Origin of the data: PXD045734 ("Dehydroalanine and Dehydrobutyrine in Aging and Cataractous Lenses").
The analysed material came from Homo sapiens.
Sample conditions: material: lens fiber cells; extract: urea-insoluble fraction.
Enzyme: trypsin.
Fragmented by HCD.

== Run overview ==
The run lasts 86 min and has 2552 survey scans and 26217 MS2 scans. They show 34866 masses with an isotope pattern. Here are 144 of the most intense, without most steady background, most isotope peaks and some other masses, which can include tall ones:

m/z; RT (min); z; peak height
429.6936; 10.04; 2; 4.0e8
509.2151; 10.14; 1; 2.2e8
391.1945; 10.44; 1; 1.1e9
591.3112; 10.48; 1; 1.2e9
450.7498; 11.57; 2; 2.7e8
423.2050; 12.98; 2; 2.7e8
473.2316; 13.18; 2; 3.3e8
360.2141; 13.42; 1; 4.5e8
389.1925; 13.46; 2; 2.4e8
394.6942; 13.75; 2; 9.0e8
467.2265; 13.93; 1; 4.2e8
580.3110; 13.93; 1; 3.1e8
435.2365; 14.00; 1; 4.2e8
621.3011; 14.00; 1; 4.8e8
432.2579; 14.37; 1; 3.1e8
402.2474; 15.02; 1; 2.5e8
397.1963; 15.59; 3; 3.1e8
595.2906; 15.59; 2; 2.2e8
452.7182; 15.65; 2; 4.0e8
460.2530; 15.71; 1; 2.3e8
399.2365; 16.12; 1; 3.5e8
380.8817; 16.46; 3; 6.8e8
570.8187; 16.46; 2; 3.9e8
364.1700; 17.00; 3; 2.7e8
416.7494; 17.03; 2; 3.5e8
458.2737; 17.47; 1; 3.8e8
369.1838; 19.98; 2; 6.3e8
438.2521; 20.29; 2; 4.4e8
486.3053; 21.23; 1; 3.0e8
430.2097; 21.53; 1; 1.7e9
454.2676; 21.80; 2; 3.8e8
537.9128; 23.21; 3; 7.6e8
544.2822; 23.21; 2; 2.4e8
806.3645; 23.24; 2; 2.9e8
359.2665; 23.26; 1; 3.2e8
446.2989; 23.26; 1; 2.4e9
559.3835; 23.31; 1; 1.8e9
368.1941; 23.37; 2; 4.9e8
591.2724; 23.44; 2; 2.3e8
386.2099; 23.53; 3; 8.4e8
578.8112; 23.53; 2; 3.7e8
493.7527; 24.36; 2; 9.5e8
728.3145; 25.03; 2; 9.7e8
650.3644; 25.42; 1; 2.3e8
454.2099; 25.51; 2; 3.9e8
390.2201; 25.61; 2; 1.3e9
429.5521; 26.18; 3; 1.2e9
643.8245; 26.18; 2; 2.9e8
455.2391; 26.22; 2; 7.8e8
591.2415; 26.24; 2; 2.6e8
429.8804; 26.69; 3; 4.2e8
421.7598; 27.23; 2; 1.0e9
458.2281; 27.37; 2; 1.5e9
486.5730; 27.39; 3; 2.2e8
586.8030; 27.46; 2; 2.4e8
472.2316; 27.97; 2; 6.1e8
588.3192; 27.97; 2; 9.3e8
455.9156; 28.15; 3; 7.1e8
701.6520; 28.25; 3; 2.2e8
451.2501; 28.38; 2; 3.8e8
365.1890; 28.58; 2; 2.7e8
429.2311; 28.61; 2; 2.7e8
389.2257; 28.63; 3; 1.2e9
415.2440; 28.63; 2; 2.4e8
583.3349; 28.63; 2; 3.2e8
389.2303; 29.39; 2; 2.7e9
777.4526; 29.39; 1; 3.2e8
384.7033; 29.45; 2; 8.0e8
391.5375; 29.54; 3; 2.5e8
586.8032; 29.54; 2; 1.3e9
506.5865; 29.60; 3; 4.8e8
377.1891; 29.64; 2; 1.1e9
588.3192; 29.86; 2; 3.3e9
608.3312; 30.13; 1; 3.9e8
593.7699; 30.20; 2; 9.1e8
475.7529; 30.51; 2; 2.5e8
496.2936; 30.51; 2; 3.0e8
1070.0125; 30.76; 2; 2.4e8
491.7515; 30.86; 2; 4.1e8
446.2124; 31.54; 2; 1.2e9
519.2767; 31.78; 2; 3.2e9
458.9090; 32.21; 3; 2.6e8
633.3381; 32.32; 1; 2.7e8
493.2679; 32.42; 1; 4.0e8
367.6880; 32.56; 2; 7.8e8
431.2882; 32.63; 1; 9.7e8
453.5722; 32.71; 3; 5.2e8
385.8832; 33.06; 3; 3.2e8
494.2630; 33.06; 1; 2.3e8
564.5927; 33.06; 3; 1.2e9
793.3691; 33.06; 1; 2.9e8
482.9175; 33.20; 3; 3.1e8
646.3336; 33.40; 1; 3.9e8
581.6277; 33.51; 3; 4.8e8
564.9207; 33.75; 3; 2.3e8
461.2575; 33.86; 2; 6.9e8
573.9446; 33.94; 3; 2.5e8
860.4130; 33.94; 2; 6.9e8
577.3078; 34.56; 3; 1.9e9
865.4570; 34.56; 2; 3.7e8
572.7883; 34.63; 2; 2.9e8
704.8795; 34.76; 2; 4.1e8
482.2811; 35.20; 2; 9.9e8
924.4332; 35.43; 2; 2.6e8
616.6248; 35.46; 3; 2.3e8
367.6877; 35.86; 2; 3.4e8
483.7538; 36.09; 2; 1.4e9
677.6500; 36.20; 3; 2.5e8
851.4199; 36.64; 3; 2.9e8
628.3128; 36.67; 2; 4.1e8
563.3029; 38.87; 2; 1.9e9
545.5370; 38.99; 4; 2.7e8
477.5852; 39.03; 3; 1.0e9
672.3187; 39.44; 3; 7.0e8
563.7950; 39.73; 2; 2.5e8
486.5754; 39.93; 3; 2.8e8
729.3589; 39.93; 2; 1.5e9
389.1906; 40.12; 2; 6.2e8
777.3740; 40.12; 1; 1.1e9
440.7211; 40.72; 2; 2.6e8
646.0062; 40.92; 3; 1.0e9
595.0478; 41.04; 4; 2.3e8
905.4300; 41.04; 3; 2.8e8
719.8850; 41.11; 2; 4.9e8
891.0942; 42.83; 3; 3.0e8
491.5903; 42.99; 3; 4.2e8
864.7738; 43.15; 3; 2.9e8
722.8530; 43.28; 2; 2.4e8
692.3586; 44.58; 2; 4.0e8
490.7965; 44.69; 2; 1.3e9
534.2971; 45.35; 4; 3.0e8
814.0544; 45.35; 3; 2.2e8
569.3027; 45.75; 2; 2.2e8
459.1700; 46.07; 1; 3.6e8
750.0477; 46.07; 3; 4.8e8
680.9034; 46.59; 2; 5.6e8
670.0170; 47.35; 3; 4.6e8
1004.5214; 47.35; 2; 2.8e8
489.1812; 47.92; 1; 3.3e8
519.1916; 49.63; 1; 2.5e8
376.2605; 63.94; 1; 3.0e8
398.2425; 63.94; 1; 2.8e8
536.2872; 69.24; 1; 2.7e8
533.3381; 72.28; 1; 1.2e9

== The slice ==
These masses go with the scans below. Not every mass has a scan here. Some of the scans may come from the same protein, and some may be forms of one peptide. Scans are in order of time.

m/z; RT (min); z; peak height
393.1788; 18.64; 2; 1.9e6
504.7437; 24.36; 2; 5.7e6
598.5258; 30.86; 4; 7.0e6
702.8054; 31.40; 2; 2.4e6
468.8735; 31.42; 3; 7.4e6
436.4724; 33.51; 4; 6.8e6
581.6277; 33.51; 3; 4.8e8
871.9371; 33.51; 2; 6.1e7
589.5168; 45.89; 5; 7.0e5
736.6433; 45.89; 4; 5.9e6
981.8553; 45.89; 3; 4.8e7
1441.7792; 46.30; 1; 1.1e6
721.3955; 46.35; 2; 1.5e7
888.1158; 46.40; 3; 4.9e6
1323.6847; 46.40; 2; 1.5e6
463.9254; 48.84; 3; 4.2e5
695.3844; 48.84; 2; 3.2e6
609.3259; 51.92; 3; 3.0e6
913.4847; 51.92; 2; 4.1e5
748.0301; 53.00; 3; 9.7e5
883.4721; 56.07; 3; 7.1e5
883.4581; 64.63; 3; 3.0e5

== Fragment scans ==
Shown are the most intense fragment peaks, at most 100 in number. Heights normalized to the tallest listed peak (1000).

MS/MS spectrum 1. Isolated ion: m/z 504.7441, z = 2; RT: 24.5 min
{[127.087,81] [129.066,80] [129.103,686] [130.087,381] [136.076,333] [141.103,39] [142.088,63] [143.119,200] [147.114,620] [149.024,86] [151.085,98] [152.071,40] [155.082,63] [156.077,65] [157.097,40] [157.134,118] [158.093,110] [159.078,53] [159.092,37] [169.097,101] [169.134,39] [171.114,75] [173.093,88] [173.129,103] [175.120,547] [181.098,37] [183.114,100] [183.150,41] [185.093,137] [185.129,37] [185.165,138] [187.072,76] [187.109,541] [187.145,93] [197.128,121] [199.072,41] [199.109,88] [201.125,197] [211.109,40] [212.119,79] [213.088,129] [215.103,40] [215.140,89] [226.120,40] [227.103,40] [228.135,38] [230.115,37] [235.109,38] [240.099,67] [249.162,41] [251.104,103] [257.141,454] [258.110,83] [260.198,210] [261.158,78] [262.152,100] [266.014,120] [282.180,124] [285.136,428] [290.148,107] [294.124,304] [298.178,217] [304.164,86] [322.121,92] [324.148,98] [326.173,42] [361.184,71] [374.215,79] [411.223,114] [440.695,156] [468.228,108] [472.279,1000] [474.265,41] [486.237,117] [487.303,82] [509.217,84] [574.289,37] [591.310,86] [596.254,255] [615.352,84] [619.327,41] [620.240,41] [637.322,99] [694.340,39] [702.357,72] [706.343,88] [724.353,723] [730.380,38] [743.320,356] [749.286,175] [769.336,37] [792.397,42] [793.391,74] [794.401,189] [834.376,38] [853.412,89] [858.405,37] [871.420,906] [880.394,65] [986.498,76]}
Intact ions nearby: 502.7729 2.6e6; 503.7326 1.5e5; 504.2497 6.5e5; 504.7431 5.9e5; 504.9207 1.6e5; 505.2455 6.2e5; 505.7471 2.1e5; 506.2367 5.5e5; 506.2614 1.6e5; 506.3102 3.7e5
Best hit: HFSPEELK with a sodium ion in place of a proton (+21.982 Da) (unlocalised)
P(correct): 90%
Ion assignments: 129.103 -> y1-H2O, 130.087 -> y1-NH3, 147.114 -> y1, 257.141 -> a2, 260.198 -> y2, 285.136 -> b2, 411.223 -> y3, 637.322 -> y5, 706.343 -> y6-H2O, 724.353 -> y6, 749.286 -> b6, 853.412 -> y7-H2O, 871.420 -> y7

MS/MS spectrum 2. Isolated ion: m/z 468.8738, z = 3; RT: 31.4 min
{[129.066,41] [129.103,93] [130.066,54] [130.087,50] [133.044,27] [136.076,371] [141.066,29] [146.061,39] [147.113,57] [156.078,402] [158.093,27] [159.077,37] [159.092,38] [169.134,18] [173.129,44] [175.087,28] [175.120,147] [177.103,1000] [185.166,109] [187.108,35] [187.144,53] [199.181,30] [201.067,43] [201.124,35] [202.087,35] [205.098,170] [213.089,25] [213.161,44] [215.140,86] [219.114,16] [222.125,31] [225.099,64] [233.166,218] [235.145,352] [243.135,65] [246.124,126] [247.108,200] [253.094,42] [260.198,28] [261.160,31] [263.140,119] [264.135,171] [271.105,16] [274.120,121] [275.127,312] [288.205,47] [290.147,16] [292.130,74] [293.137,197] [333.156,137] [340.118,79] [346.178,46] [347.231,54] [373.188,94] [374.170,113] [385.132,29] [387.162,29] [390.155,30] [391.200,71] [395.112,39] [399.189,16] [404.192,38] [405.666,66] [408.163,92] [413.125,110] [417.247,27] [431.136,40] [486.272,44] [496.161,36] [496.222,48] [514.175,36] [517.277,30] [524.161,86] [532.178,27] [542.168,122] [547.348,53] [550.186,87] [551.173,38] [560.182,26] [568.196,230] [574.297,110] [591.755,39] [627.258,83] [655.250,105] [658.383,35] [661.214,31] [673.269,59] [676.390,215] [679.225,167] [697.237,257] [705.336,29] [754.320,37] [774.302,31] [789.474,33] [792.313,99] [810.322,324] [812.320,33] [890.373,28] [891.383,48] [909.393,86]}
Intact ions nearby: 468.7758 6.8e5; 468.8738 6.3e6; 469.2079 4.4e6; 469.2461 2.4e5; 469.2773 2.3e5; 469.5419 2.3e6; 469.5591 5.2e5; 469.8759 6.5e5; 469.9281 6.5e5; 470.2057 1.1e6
Best hit: GFQYVLEC[Carbamidomethyl]DHH
P(correct): 99%
Ion assignments: 133.044 -> imm C(cam), 136.076 -> imm Y, 156.078 -> y1, 177.103 -> a2, 185.166 -> internal VL-CO, 205.098 -> b2, 213.161 -> internal VL, 215.140 -> internal LE-CO, 225.099 -> internal DH-CO, 235.145 -> internal YV-CO, 243.135 -> internal LE, 253.094 -> internal DH, 263.140 -> internal YV, 264.135 -> internal QY-CO, 275.127 -> y2-H2O, 292.130 -> internal QY, 293.137 -> y2, 333.156 -> b3, 340.118 -> y5-H2O++, 390.155 -> y3-H2O, 391.200 -> internal QYV, 405.666 -> y6++, 408.163 -> y3, 413.125 -> internal C[Carbamidomethyl]DH, 496.222 -> b4, 542.168 -> internal EC[Carbamidomethyl]DH, 550.186 -> y4-H2O, 568.196 -> y4, 591.755 -> y9-H2O++, 679.225 -> y5-H2O, 697.237 -> y5, 792.313 -> y6-H2O, 810.322 -> y6, 891.383 -> y7-H2O, 909.393 -> y7

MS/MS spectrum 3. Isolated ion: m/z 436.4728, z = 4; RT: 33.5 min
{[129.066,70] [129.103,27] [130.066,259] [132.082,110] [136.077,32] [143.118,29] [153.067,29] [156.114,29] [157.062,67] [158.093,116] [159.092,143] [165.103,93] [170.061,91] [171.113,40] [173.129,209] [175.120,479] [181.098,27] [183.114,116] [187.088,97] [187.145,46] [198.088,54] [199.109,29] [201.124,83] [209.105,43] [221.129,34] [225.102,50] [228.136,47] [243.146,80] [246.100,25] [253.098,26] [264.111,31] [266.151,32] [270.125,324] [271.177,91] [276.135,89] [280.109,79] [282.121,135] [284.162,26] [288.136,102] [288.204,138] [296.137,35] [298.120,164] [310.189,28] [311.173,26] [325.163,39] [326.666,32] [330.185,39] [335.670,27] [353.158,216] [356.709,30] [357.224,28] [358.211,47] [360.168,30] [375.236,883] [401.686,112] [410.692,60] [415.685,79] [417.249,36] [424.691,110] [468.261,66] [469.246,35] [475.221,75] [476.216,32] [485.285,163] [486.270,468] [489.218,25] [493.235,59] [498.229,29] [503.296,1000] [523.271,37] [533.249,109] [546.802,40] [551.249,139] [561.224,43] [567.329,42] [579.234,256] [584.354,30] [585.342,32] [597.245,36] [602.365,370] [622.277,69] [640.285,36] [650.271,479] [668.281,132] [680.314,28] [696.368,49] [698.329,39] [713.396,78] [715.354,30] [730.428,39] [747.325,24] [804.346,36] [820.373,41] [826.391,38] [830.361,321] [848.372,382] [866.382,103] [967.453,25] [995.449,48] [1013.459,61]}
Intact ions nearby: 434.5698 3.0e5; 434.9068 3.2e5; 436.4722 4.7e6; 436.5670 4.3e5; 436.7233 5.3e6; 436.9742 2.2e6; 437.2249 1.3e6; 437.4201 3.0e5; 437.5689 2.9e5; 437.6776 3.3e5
Best hit: EWGSHAPTFQVQSIR
P(correct): 99%
Ion assignments: 158.093 -> y1-NH3, 159.092 -> imm W, 171.113 -> internal PT-CO, 173.129 -> internal SI-CO, 175.120 -> y1, 181.098 -> internal PT-H2O, 183.114 -> internal SI-H2O, 199.109 -> internal PT, 201.124 -> internal SI, 209.105 -> internal HA, 225.102 -> internal SH, 228.136 -> internal QV, 243.146 -> y4-H2O++, 264.111 -> internal GSH-H2O, 271.177 -> y2-NH3, 276.135 -> internal FQ, 282.121 -> internal GSH, 288.136 -> a2, 288.204 -> y2, 296.137 -> internal SHA, 298.120 -> b2-H2O, 353.158 -> internal GSHA, 356.709 -> y6-H2O++, 357.224 -> y3-H2O, 358.211 -> y3-NH3, 375.236 -> y3, 424.691 -> b8-H2O++, 485.285 -> y4-H2O, 486.270 -> y4-NH3, 498.229 -> b9-H2O++, 503.296 -> y4, 579.234 -> b5-H2O, 584.354 -> y5-H2O, 585.342 -> y5-NH3, 597.245 -> b5, 602.365 -> y5, 640.285 -> a6, 650.271 -> b6-H2O, 668.281 -> b6, 713.396 -> y6-NH3, 730.428 -> y6, 747.325 -> b7-H2O, 848.372 -> b8-H2O, 866.382 -> b8, 995.449 -> b9-H2O, 1013.459 -> b9

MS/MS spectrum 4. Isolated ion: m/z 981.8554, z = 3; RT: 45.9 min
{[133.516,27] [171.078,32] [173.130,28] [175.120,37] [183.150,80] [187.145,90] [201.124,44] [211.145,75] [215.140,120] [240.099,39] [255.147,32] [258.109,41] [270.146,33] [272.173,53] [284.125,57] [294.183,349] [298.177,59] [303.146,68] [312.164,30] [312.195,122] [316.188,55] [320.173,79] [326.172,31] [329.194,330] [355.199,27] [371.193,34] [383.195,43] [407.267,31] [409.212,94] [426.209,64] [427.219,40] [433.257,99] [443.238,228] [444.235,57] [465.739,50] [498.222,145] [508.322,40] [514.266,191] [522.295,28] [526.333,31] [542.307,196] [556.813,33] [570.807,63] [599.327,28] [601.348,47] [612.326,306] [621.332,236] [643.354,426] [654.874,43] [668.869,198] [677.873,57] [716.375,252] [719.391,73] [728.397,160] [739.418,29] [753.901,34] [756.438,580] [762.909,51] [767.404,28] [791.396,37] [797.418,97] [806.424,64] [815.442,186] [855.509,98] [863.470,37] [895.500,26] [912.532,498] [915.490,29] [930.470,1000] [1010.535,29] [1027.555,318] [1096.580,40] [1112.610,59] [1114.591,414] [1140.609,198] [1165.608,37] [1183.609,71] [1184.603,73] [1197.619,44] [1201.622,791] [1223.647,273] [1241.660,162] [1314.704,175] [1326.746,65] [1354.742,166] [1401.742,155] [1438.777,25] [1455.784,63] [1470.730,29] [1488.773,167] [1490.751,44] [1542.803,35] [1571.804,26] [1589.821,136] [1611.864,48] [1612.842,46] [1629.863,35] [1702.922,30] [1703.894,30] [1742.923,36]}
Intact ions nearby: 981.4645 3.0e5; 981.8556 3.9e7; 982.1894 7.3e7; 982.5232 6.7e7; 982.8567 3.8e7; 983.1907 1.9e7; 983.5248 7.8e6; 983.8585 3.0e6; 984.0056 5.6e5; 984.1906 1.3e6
Best hit: YRIPADVDPLTITSSLSSDGVLTVNGPR
P(correct): 99%
Ion assignments: 173.130 -> internal SL-CO, 175.120 -> y1, 183.150 -> internal IP-CO, 187.145 -> internal LT-CO, 201.124 -> internal SL, 211.145 -> internal IP, 215.140 -> internal LT, 255.147 -> y2-NH3, 272.173 -> y2, 284.125 -> internal PAD, 294.183 -> internal PLT-H2O, 298.177 -> internal TIT-H2O, 303.146 -> b2-NH3, 312.164 -> y3-NH3, 312.195 -> internal PLT, 316.188 -> internal TIT, 320.173 -> b2, 326.172 -> internal DPL, 329.194 -> y3, 383.195 -> internal PADV, 426.209 -> y4-NH3, 427.219 -> internal DPLT, 433.257 -> b3, 443.238 -> y4, 465.739 -> b8++, 498.222 -> internal PADVD, 514.266 -> b9++, 542.307 -> y5, 570.807 -> b10++, 601.348 -> b5, 612.326 -> b11-H2O++, 621.332 -> b11++, 643.354 -> y6, 668.869 -> b12-H2O++, 677.873 -> b12++, 716.375 -> b6, 719.391 -> b13-H2O++, 728.397 -> b13++, 739.418 -> y7-NH3, 756.438 -> y7, 762.909 -> b14-H2O++, 806.424 -> b15-H2O++, 815.442 -> b7, 855.509 -> y8, 895.500 -> y9-NH3, 912.532 -> y9, 915.490 -> b17++, 930.470 -> b8, 1010.535 -> y10-NH3, 1027.555 -> y10, 1096.580 -> y11-H2O, 1112.610 -> a10, 1114.591 -> y11, 1140.609 -> b10, 1183.609 -> y12-H2O, 1184.603 -> y12-NH3, 1201.622 -> y12, 1223.647 -> b11-H2O, 1241.660 -> b11, 1314.704 -> y13, 1326.746 -> a12, 1354.742 -> b12, 1401.742 -> y14, 1455.784 -> b13, 1488.773 -> y15, 1571.804 -> y16-H2O, 1589.821 -> y16, 1629.863 -> b15

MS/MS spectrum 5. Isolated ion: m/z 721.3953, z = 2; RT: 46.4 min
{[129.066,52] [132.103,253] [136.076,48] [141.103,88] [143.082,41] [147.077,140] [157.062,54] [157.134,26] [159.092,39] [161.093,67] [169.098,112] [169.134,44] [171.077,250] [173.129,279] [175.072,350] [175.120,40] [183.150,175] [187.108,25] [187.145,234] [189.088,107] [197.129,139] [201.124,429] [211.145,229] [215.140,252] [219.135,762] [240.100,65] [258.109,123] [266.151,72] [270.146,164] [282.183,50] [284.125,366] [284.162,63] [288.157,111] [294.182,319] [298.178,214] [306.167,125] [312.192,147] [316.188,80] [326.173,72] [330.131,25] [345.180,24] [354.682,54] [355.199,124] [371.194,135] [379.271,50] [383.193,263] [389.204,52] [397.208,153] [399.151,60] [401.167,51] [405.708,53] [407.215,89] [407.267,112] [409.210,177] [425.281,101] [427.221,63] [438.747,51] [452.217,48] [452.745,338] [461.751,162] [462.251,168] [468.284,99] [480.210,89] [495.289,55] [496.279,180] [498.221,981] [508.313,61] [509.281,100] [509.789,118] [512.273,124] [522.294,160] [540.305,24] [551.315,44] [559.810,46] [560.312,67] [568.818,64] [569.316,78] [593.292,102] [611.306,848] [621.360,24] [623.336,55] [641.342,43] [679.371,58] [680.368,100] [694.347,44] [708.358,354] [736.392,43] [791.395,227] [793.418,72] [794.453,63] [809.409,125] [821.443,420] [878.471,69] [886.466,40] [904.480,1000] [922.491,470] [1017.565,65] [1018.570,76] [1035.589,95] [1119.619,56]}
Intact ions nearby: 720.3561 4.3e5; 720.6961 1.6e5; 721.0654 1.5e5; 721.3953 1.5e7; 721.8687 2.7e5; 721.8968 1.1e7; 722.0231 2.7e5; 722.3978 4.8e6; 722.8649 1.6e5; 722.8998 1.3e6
Best hit: IPADVDPLTITSSL
P(correct): 98%
Ion assignments: 132.103 -> y1, 183.150 -> a2, 201.124 -> y2-H2O, 211.145 -> b2, 219.135 -> y2, 282.183 -> b3, 284.125 -> internal PAD, 288.157 -> y3-H2O, 294.182 -> internal PLT-H2O, 298.178 -> internal TIT-H2O, 306.167 -> y3, 312.192 -> internal PLT, 316.188 -> internal TIT, 326.173 -> internal DPL, 330.131 -> internal DVD, 383.193 -> internal PADV, 389.204 -> y4-H2O, 397.208 -> b4, 401.167 -> internal ADVD, 407.215 -> y4, 425.281 -> internal PLTI, 427.221 -> internal DPLT, 468.284 -> a5, 496.279 -> b5, 498.221 -> internal PADVD, 593.292 -> b6-H2O, 611.306 -> b6, 680.368 -> a7, 708.358 -> b7, 821.443 -> b8, 904.480 -> b9-H2O, 922.491 -> b9, 1017.565 -> b10-H2O, 1018.570 -> b10-H2O iso1

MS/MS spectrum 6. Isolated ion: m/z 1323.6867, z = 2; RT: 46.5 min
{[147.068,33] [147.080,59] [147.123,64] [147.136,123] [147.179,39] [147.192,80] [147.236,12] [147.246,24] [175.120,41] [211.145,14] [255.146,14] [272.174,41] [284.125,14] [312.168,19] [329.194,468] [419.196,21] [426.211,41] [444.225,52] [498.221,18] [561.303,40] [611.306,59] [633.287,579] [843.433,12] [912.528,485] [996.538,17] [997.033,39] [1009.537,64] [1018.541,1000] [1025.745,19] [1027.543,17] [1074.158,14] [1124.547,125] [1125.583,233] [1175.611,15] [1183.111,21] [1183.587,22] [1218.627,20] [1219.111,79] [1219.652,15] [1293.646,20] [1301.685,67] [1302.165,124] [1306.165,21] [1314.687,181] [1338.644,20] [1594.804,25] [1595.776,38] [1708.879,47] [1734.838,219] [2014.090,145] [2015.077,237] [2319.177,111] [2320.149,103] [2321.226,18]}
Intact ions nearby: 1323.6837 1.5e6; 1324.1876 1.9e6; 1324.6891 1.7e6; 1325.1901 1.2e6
Best hit: IPADVDPLTITSSLSSDGVLTVNGPR and a sodium ion in place of a proton (+21.982 Da), position not fixed by the fragments
P(correct): 40%
Ion assignments: 175.120 -> y1, 211.145 -> b2, 255.146 -> y2-NH3, 272.174 -> y2, 312.168 -> y3-NH3, 329.194 -> y3, 419.196 -> b4, 426.211 -> y4-NH3, 633.287 -> b6, 843.433 -> b8, 912.528 -> y9, 1009.537 -> y10-H2O, 1027.543 -> y10, 1183.111 -> y23++, 1183.587 -> y12-H2O, 1218.627 -> y24++, 1314.687 -> y13, 1734.838 -> b17, 2014.090 -> y20, 2015.077 -> y20 iso1

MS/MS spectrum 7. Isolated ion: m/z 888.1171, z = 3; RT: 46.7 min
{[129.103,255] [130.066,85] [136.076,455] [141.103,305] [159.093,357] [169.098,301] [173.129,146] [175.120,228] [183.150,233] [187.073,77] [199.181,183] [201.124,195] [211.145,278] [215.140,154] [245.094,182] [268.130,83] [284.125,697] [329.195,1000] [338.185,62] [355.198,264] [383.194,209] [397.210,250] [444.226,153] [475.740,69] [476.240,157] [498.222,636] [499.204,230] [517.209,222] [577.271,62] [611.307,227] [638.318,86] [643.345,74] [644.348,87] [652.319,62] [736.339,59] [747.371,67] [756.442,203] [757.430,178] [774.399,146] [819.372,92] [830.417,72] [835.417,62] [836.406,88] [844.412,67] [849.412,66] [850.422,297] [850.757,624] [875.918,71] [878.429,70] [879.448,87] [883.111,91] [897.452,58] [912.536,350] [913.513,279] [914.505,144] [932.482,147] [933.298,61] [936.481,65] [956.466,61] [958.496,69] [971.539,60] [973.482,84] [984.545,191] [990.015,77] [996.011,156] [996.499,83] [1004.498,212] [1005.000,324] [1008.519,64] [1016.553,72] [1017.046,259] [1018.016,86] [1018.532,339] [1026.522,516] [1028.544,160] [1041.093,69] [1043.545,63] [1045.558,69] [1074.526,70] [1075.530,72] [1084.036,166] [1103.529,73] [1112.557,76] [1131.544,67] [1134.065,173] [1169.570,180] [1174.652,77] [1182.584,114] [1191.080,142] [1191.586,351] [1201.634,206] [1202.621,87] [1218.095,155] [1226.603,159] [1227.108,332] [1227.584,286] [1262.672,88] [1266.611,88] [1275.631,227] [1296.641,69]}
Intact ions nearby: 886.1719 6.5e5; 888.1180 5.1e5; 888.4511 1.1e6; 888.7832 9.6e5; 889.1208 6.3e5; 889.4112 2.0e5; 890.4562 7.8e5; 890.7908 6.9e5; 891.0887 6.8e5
Best hit: IPADVDPLTITSSLSSDGVLTVNGPR plus a calcium ion in place of two protons (+37.947 Da), site not determined
P(correct): 40%
Ion assignments: 175.120 -> y1, 183.150 -> a2, 211.145 -> b2, 284.125 -> internal PAD, 329.195 -> y3, 383.194 -> internal PADV, 397.210 -> b4, 498.222 -> internal PADVD, 611.307 -> b6, 756.442 -> y7, 850.422 -> y25+++, 850.757 -> y25+++ iso1, 912.536 -> y9, 1018.016 -> y20-NH3++, 1026.522 -> y20++, 1075.530 -> y21-NH3++, 1084.036 -> y21++, 1191.080 -> y23++, 1191.586 -> y23++ iso1, 1218.095 -> y24-NH3++, 1226.603 -> y24++, 1227.108 -> y24++ iso1, 1266.611 -> y25-NH3++

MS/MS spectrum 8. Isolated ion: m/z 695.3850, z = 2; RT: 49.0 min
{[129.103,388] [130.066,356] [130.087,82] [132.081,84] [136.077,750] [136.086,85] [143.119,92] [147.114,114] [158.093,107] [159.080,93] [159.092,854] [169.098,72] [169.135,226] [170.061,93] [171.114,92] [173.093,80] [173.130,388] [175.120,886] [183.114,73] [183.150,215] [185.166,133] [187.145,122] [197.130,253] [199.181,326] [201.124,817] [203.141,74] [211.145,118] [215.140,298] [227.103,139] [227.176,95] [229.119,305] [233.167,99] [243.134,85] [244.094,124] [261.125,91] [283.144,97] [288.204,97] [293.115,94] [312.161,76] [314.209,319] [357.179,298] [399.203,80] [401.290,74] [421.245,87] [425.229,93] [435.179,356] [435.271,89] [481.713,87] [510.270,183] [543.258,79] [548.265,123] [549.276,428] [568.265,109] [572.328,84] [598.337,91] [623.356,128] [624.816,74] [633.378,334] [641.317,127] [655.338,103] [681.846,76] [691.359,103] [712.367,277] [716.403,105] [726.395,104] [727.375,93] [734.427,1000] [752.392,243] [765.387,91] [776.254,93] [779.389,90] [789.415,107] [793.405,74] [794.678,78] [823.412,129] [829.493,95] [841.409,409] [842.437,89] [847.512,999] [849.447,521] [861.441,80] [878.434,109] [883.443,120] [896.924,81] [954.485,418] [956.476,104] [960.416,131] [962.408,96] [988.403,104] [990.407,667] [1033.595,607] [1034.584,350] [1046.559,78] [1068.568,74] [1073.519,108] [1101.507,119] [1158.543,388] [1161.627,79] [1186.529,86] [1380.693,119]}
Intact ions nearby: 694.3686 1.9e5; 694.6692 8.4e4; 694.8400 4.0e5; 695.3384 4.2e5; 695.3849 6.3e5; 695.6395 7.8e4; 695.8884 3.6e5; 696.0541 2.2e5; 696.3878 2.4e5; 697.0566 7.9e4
Best hit: LDQWLTTMLLR
P(correct): 99%
Ion assignments: 158.093 -> y1-NH3, 159.092 -> imm W, 175.120 -> y1, 201.124 -> a2, 229.119 -> b2, 288.204 -> y2, 357.179 -> b3, 401.290 -> y3, 543.258 -> b4, 572.328 -> y9-H2O++, 633.378 -> y5, 734.427 -> y6, 829.493 -> y7-H2O, 841.409 -> b7-NH3, 847.512 -> y7, 1033.595 -> y8

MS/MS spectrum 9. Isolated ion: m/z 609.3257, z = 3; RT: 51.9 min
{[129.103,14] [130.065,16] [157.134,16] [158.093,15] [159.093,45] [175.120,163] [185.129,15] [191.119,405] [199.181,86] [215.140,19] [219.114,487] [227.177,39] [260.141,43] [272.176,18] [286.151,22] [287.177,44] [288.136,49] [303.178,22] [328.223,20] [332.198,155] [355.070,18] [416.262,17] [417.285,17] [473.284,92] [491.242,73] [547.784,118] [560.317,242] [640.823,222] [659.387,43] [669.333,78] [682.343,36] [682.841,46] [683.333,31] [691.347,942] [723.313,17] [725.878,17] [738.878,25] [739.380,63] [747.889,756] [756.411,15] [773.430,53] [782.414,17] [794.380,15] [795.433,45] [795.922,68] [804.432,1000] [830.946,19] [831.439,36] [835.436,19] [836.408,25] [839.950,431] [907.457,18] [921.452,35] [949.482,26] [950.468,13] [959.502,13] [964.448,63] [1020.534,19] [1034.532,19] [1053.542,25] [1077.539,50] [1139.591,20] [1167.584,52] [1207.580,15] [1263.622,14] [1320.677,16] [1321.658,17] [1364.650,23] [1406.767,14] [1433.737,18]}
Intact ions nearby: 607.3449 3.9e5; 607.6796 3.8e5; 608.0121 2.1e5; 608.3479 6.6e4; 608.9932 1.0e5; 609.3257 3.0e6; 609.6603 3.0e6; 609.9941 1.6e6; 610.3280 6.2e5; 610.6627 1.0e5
Best hit: FALITWIGENVSGLQR plus a sodium ion in place of a proton (+21.982 Da), site not determined
P(correct): 90%
Ion assignments: 157.134 -> internal AL-CO, 158.093 -> y1-NH3, 159.093 -> imm W, 175.120 -> y1, 185.129 -> internal AL, 191.119 -> a2, 199.181 -> internal LI-CO, 215.140 -> internal IT, 219.114 -> b2, 227.177 -> internal LI, 260.141 -> internal TW-CO, 286.151 -> y2-NH3, 288.136 -> internal TW, 303.178 -> y2, 328.223 -> internal LIT, 332.198 -> b3, 416.262 -> y3, 473.284 -> y4, 491.242 -> y9++, 547.784 -> y10++, 560.317 -> y5, 640.823 -> y11++, 659.387 -> y6, 682.343 -> y12-H2O++, 682.841 -> y12-NH3++, 691.347 -> y12++, 738.878 -> y13-H2O++, 739.380 -> y13-NH3++, 747.889 -> y13++, 773.430 -> y7, 795.433 -> y14-H2O++, 795.922 -> y14-NH3++, 804.432 -> y14++, 830.946 -> y15-H2O++, 831.439 -> y15-NH3++, 839.950 -> y15++, 964.448 -> y9-NH3, 1053.542 -> b9, 1077.539 -> y10-NH3, 1139.591 -> a10, 1167.584 -> b10, 1263.622 -> y11-NH3, 1364.650 -> y12-NH3

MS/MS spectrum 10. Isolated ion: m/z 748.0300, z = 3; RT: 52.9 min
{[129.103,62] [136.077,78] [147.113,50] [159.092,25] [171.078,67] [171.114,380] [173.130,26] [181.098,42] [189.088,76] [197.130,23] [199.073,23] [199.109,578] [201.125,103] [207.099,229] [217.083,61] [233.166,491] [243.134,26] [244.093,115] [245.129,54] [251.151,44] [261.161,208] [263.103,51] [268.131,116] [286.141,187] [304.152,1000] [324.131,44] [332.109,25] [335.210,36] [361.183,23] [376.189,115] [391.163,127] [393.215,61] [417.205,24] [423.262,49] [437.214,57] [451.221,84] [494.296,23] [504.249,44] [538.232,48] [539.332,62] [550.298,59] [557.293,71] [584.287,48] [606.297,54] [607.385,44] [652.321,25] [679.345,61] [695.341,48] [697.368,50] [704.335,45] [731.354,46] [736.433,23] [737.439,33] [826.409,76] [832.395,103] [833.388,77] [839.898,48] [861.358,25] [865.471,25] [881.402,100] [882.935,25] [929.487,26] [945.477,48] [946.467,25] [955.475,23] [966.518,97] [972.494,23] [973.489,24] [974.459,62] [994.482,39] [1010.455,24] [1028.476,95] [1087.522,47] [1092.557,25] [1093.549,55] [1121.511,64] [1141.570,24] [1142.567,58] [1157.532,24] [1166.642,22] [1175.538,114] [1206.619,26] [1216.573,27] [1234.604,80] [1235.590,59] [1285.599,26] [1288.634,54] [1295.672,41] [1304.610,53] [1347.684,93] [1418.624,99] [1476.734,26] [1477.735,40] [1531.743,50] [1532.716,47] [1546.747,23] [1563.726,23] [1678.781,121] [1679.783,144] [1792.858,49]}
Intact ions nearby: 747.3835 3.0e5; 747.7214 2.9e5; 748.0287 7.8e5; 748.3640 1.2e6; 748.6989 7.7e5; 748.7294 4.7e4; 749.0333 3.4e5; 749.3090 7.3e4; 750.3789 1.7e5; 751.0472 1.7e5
Best hit: LFDQFFGEHLLESDLFPTS
P(correct): 99%
Ion assignments: 189.088 -> y2-H2O, 207.099 -> y2, 233.166 -> a2, 261.161 -> b2, 286.141 -> y3-H2O, 304.152 -> y3, 324.131 -> internal GEH, 332.109 -> internal ESD, 376.189 -> b3, 391.163 -> internal FDQ, 437.214 -> internal GEHL, 451.221 -> y4, 504.249 -> b4, 538.232 -> internal FDQF, 839.898 -> b14++, 1121.511 -> b9, 1216.573 -> b10-H2O, 1234.604 -> b10, 1347.684 -> b11, 1476.734 -> b12, 1477.735 -> b12 iso1, 1546.747 -> b13-NH3, 1678.781 -> b14, 1679.783 -> b14 iso1

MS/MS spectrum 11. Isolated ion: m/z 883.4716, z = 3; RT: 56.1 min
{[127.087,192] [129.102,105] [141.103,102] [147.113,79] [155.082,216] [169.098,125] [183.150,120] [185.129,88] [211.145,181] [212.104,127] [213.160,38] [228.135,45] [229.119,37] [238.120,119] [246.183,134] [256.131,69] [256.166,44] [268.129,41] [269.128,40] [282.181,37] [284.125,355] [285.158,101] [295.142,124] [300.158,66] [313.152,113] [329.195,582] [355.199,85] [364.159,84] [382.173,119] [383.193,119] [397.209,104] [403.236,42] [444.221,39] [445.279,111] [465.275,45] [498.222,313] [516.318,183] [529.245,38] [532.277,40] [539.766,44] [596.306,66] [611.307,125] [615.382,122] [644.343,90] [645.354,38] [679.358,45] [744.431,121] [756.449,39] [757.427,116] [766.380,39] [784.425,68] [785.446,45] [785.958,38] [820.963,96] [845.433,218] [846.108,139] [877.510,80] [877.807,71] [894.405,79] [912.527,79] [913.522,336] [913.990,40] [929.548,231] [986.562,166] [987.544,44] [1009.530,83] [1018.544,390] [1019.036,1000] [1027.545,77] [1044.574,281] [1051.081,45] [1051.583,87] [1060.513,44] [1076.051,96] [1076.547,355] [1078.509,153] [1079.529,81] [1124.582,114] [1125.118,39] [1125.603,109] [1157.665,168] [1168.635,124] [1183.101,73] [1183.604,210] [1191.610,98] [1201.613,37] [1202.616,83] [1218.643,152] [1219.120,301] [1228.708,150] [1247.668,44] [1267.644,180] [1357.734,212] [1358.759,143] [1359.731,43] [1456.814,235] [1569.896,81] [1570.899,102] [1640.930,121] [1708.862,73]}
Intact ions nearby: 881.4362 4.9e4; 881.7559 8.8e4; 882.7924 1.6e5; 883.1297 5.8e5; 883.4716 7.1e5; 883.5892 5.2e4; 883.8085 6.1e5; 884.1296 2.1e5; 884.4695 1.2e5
Best hit: GPGTSFEFALAIVEALN[Deamidated]GKEVAAQVK as its M+1 isotope
P(correct): 90%
Ion assignments: 127.087 -> a2, 129.102 -> y1-H2O, 147.113 -> y1, 155.082 -> b2, 212.104 -> b3, 238.120 -> internal PGT-H2O, 246.183 -> y2, 256.131 -> internal PGT, 256.166 -> internal ALA, 285.158 -> a4, 295.142 -> b4-H2O, 300.158 -> internal VEA, 313.152 -> b4, 382.173 -> b5-H2O, 403.236 -> internal FALA, 445.279 -> y4, 465.275 -> y9++, 516.318 -> y5, 529.245 -> b6-H2O, 615.382 -> y6, 744.431 -> y7, 785.446 -> y15++, 820.963 -> y16++, 877.510 -> y17++, 894.405 -> b9, 912.527 -> y9-NH3, 929.548 -> y9, 986.562 -> y19++, 1027.545 -> y10-NH3, 1044.574 -> y10, 1051.081 -> y20++, 1051.583 -> y20++ iso1, 1060.513 -> b11-H2O, 1078.509 -> b11, 1157.665 -> y11, 1191.610 -> b12, 1201.613 -> b24++, 1218.643 -> y23++, 1228.708 -> y12, 1357.734 -> y13, 1456.814 -> y14, 1569.896 -> y15, 1570.899 -> y15 iso1, 1640.930 -> y16

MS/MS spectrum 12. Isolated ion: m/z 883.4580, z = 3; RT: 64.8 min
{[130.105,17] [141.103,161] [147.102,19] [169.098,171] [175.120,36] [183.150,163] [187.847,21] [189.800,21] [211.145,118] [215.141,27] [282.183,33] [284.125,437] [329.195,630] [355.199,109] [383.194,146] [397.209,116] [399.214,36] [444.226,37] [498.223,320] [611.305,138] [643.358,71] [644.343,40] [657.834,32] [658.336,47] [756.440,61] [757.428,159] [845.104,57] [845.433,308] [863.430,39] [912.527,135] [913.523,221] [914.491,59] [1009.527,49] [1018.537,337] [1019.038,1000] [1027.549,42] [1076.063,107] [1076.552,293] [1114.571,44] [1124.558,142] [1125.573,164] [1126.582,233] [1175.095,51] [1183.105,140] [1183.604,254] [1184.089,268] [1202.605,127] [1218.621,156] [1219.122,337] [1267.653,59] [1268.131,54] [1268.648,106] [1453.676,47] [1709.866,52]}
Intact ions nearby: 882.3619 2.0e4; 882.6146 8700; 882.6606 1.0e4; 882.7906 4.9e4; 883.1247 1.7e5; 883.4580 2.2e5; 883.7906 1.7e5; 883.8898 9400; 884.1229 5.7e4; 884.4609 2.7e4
Best hit: IPADVDPLTITSSLSSDGVLTVNGPR + an aluminium ion in place of three protons (+23.958 Da) (site open)
P(correct): 40%
Ion assignments: 175.120 -> y1, 183.150 -> a2, 211.145 -> b2, 282.183 -> b3, 284.125 -> internal PAD, 329.195 -> y3, 383.194 -> internal PADV, 397.209 -> b4, 643.358 -> y6, 756.440 -> y7, 912.527 -> y9, 1027.549 -> y10, 1114.571 -> y11, 1126.582 -> y22++, 1175.095 -> y23-H2O++, 1183.604 -> y12-H2O, 1184.089 -> y23++, 1268.131 -> y25++

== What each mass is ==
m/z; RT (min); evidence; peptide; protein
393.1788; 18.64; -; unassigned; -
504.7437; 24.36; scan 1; HFSPEELK, carrying a sodium ion in place of a proton (+21.982 Da) at an undetermined site; CRYAB
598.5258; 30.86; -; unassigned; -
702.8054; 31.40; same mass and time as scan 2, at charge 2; GFQYVLEC[Carbamidomethyl]DHH; CRYBA4
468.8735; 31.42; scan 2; GFQYVLEC[Carbamidomethyl]DHH; CRYBA4
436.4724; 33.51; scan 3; EWGSHAPTFQVQSIR; CRYBA4
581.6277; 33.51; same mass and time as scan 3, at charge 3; EWGSHAPTFQVQSIR; CRYBA4
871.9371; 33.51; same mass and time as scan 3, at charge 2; EWGSHAPTFQVQSIR; CRYBA4
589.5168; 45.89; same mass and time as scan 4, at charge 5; YRIPADVDPLTITSSLSSDGVLTVNGPR; CRYAB
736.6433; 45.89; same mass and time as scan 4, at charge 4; YRIPADVDPLTITSSLSSDGVLTVNGPR; CRYAB
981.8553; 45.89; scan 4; YRIPADVDPLTITSSLSSDGVLTVNGPR; CRYAB
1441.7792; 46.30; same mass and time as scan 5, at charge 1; IPADVDPLTITSSL; CRYAB
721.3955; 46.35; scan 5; IPADVDPLTITSSL; CRYAB
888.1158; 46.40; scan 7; IPADVDPLTITSSLSSDGVLTVNGPR + a calcium ion in place of two protons (+37.947 Da) (site open) (only a guess); CRYAB, if the peptide is right
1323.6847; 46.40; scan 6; IPADVDPLTITSSLSSDGVLTVNGPR with a sodium ion in place of a proton (+21.982 Da); the site is not settled (only a guess); CRYAB, if the peptide is right
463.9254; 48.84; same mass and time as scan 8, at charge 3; LDQWLTTMLLR; NAPA (or a close relative)
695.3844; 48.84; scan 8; LDQWLTTMLLR; NAPA (or a close relative)
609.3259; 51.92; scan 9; FALITWIGENVSGLQR and a sodium ion in place of a proton (+21.982 Da), position not fixed by the fragments; COTL1
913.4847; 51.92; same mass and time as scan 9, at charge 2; FALITWIGENVSGLQR and a sodium ion in place of a proton (+21.982 Da), position not fixed by the fragments; COTL1
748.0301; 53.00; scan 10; LFDQFFGEHLLESDLFPTS; CRYAB
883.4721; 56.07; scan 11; GPGTSFEFALAIVEALN[Deamidated]GKEVAAQVK as its M+1 isotope; PARK7
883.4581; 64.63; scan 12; IPADVDPLTITSSLSSDGVLTVNGPR, carrying an aluminium ion in place of three protons (+23.958 Da) at an undetermined site (only a guess); CRYAB, if the peptide is right

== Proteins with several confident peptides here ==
- Scans 1, 4, 5 and 10: 4 peptides of Alpha-crystallin B chain (CRYAB, P02511). These scans cover residues 23-41, 83-90 and 122-149 of its 175 residues. Scans 6, 7 and 12 may belong here too.
- Scans 2 and 3: 2 peptides of Beta-crystallin A4 (CRYBA4, P53673). These scans cover residues 159-169 and 178-192 of its 196 residues.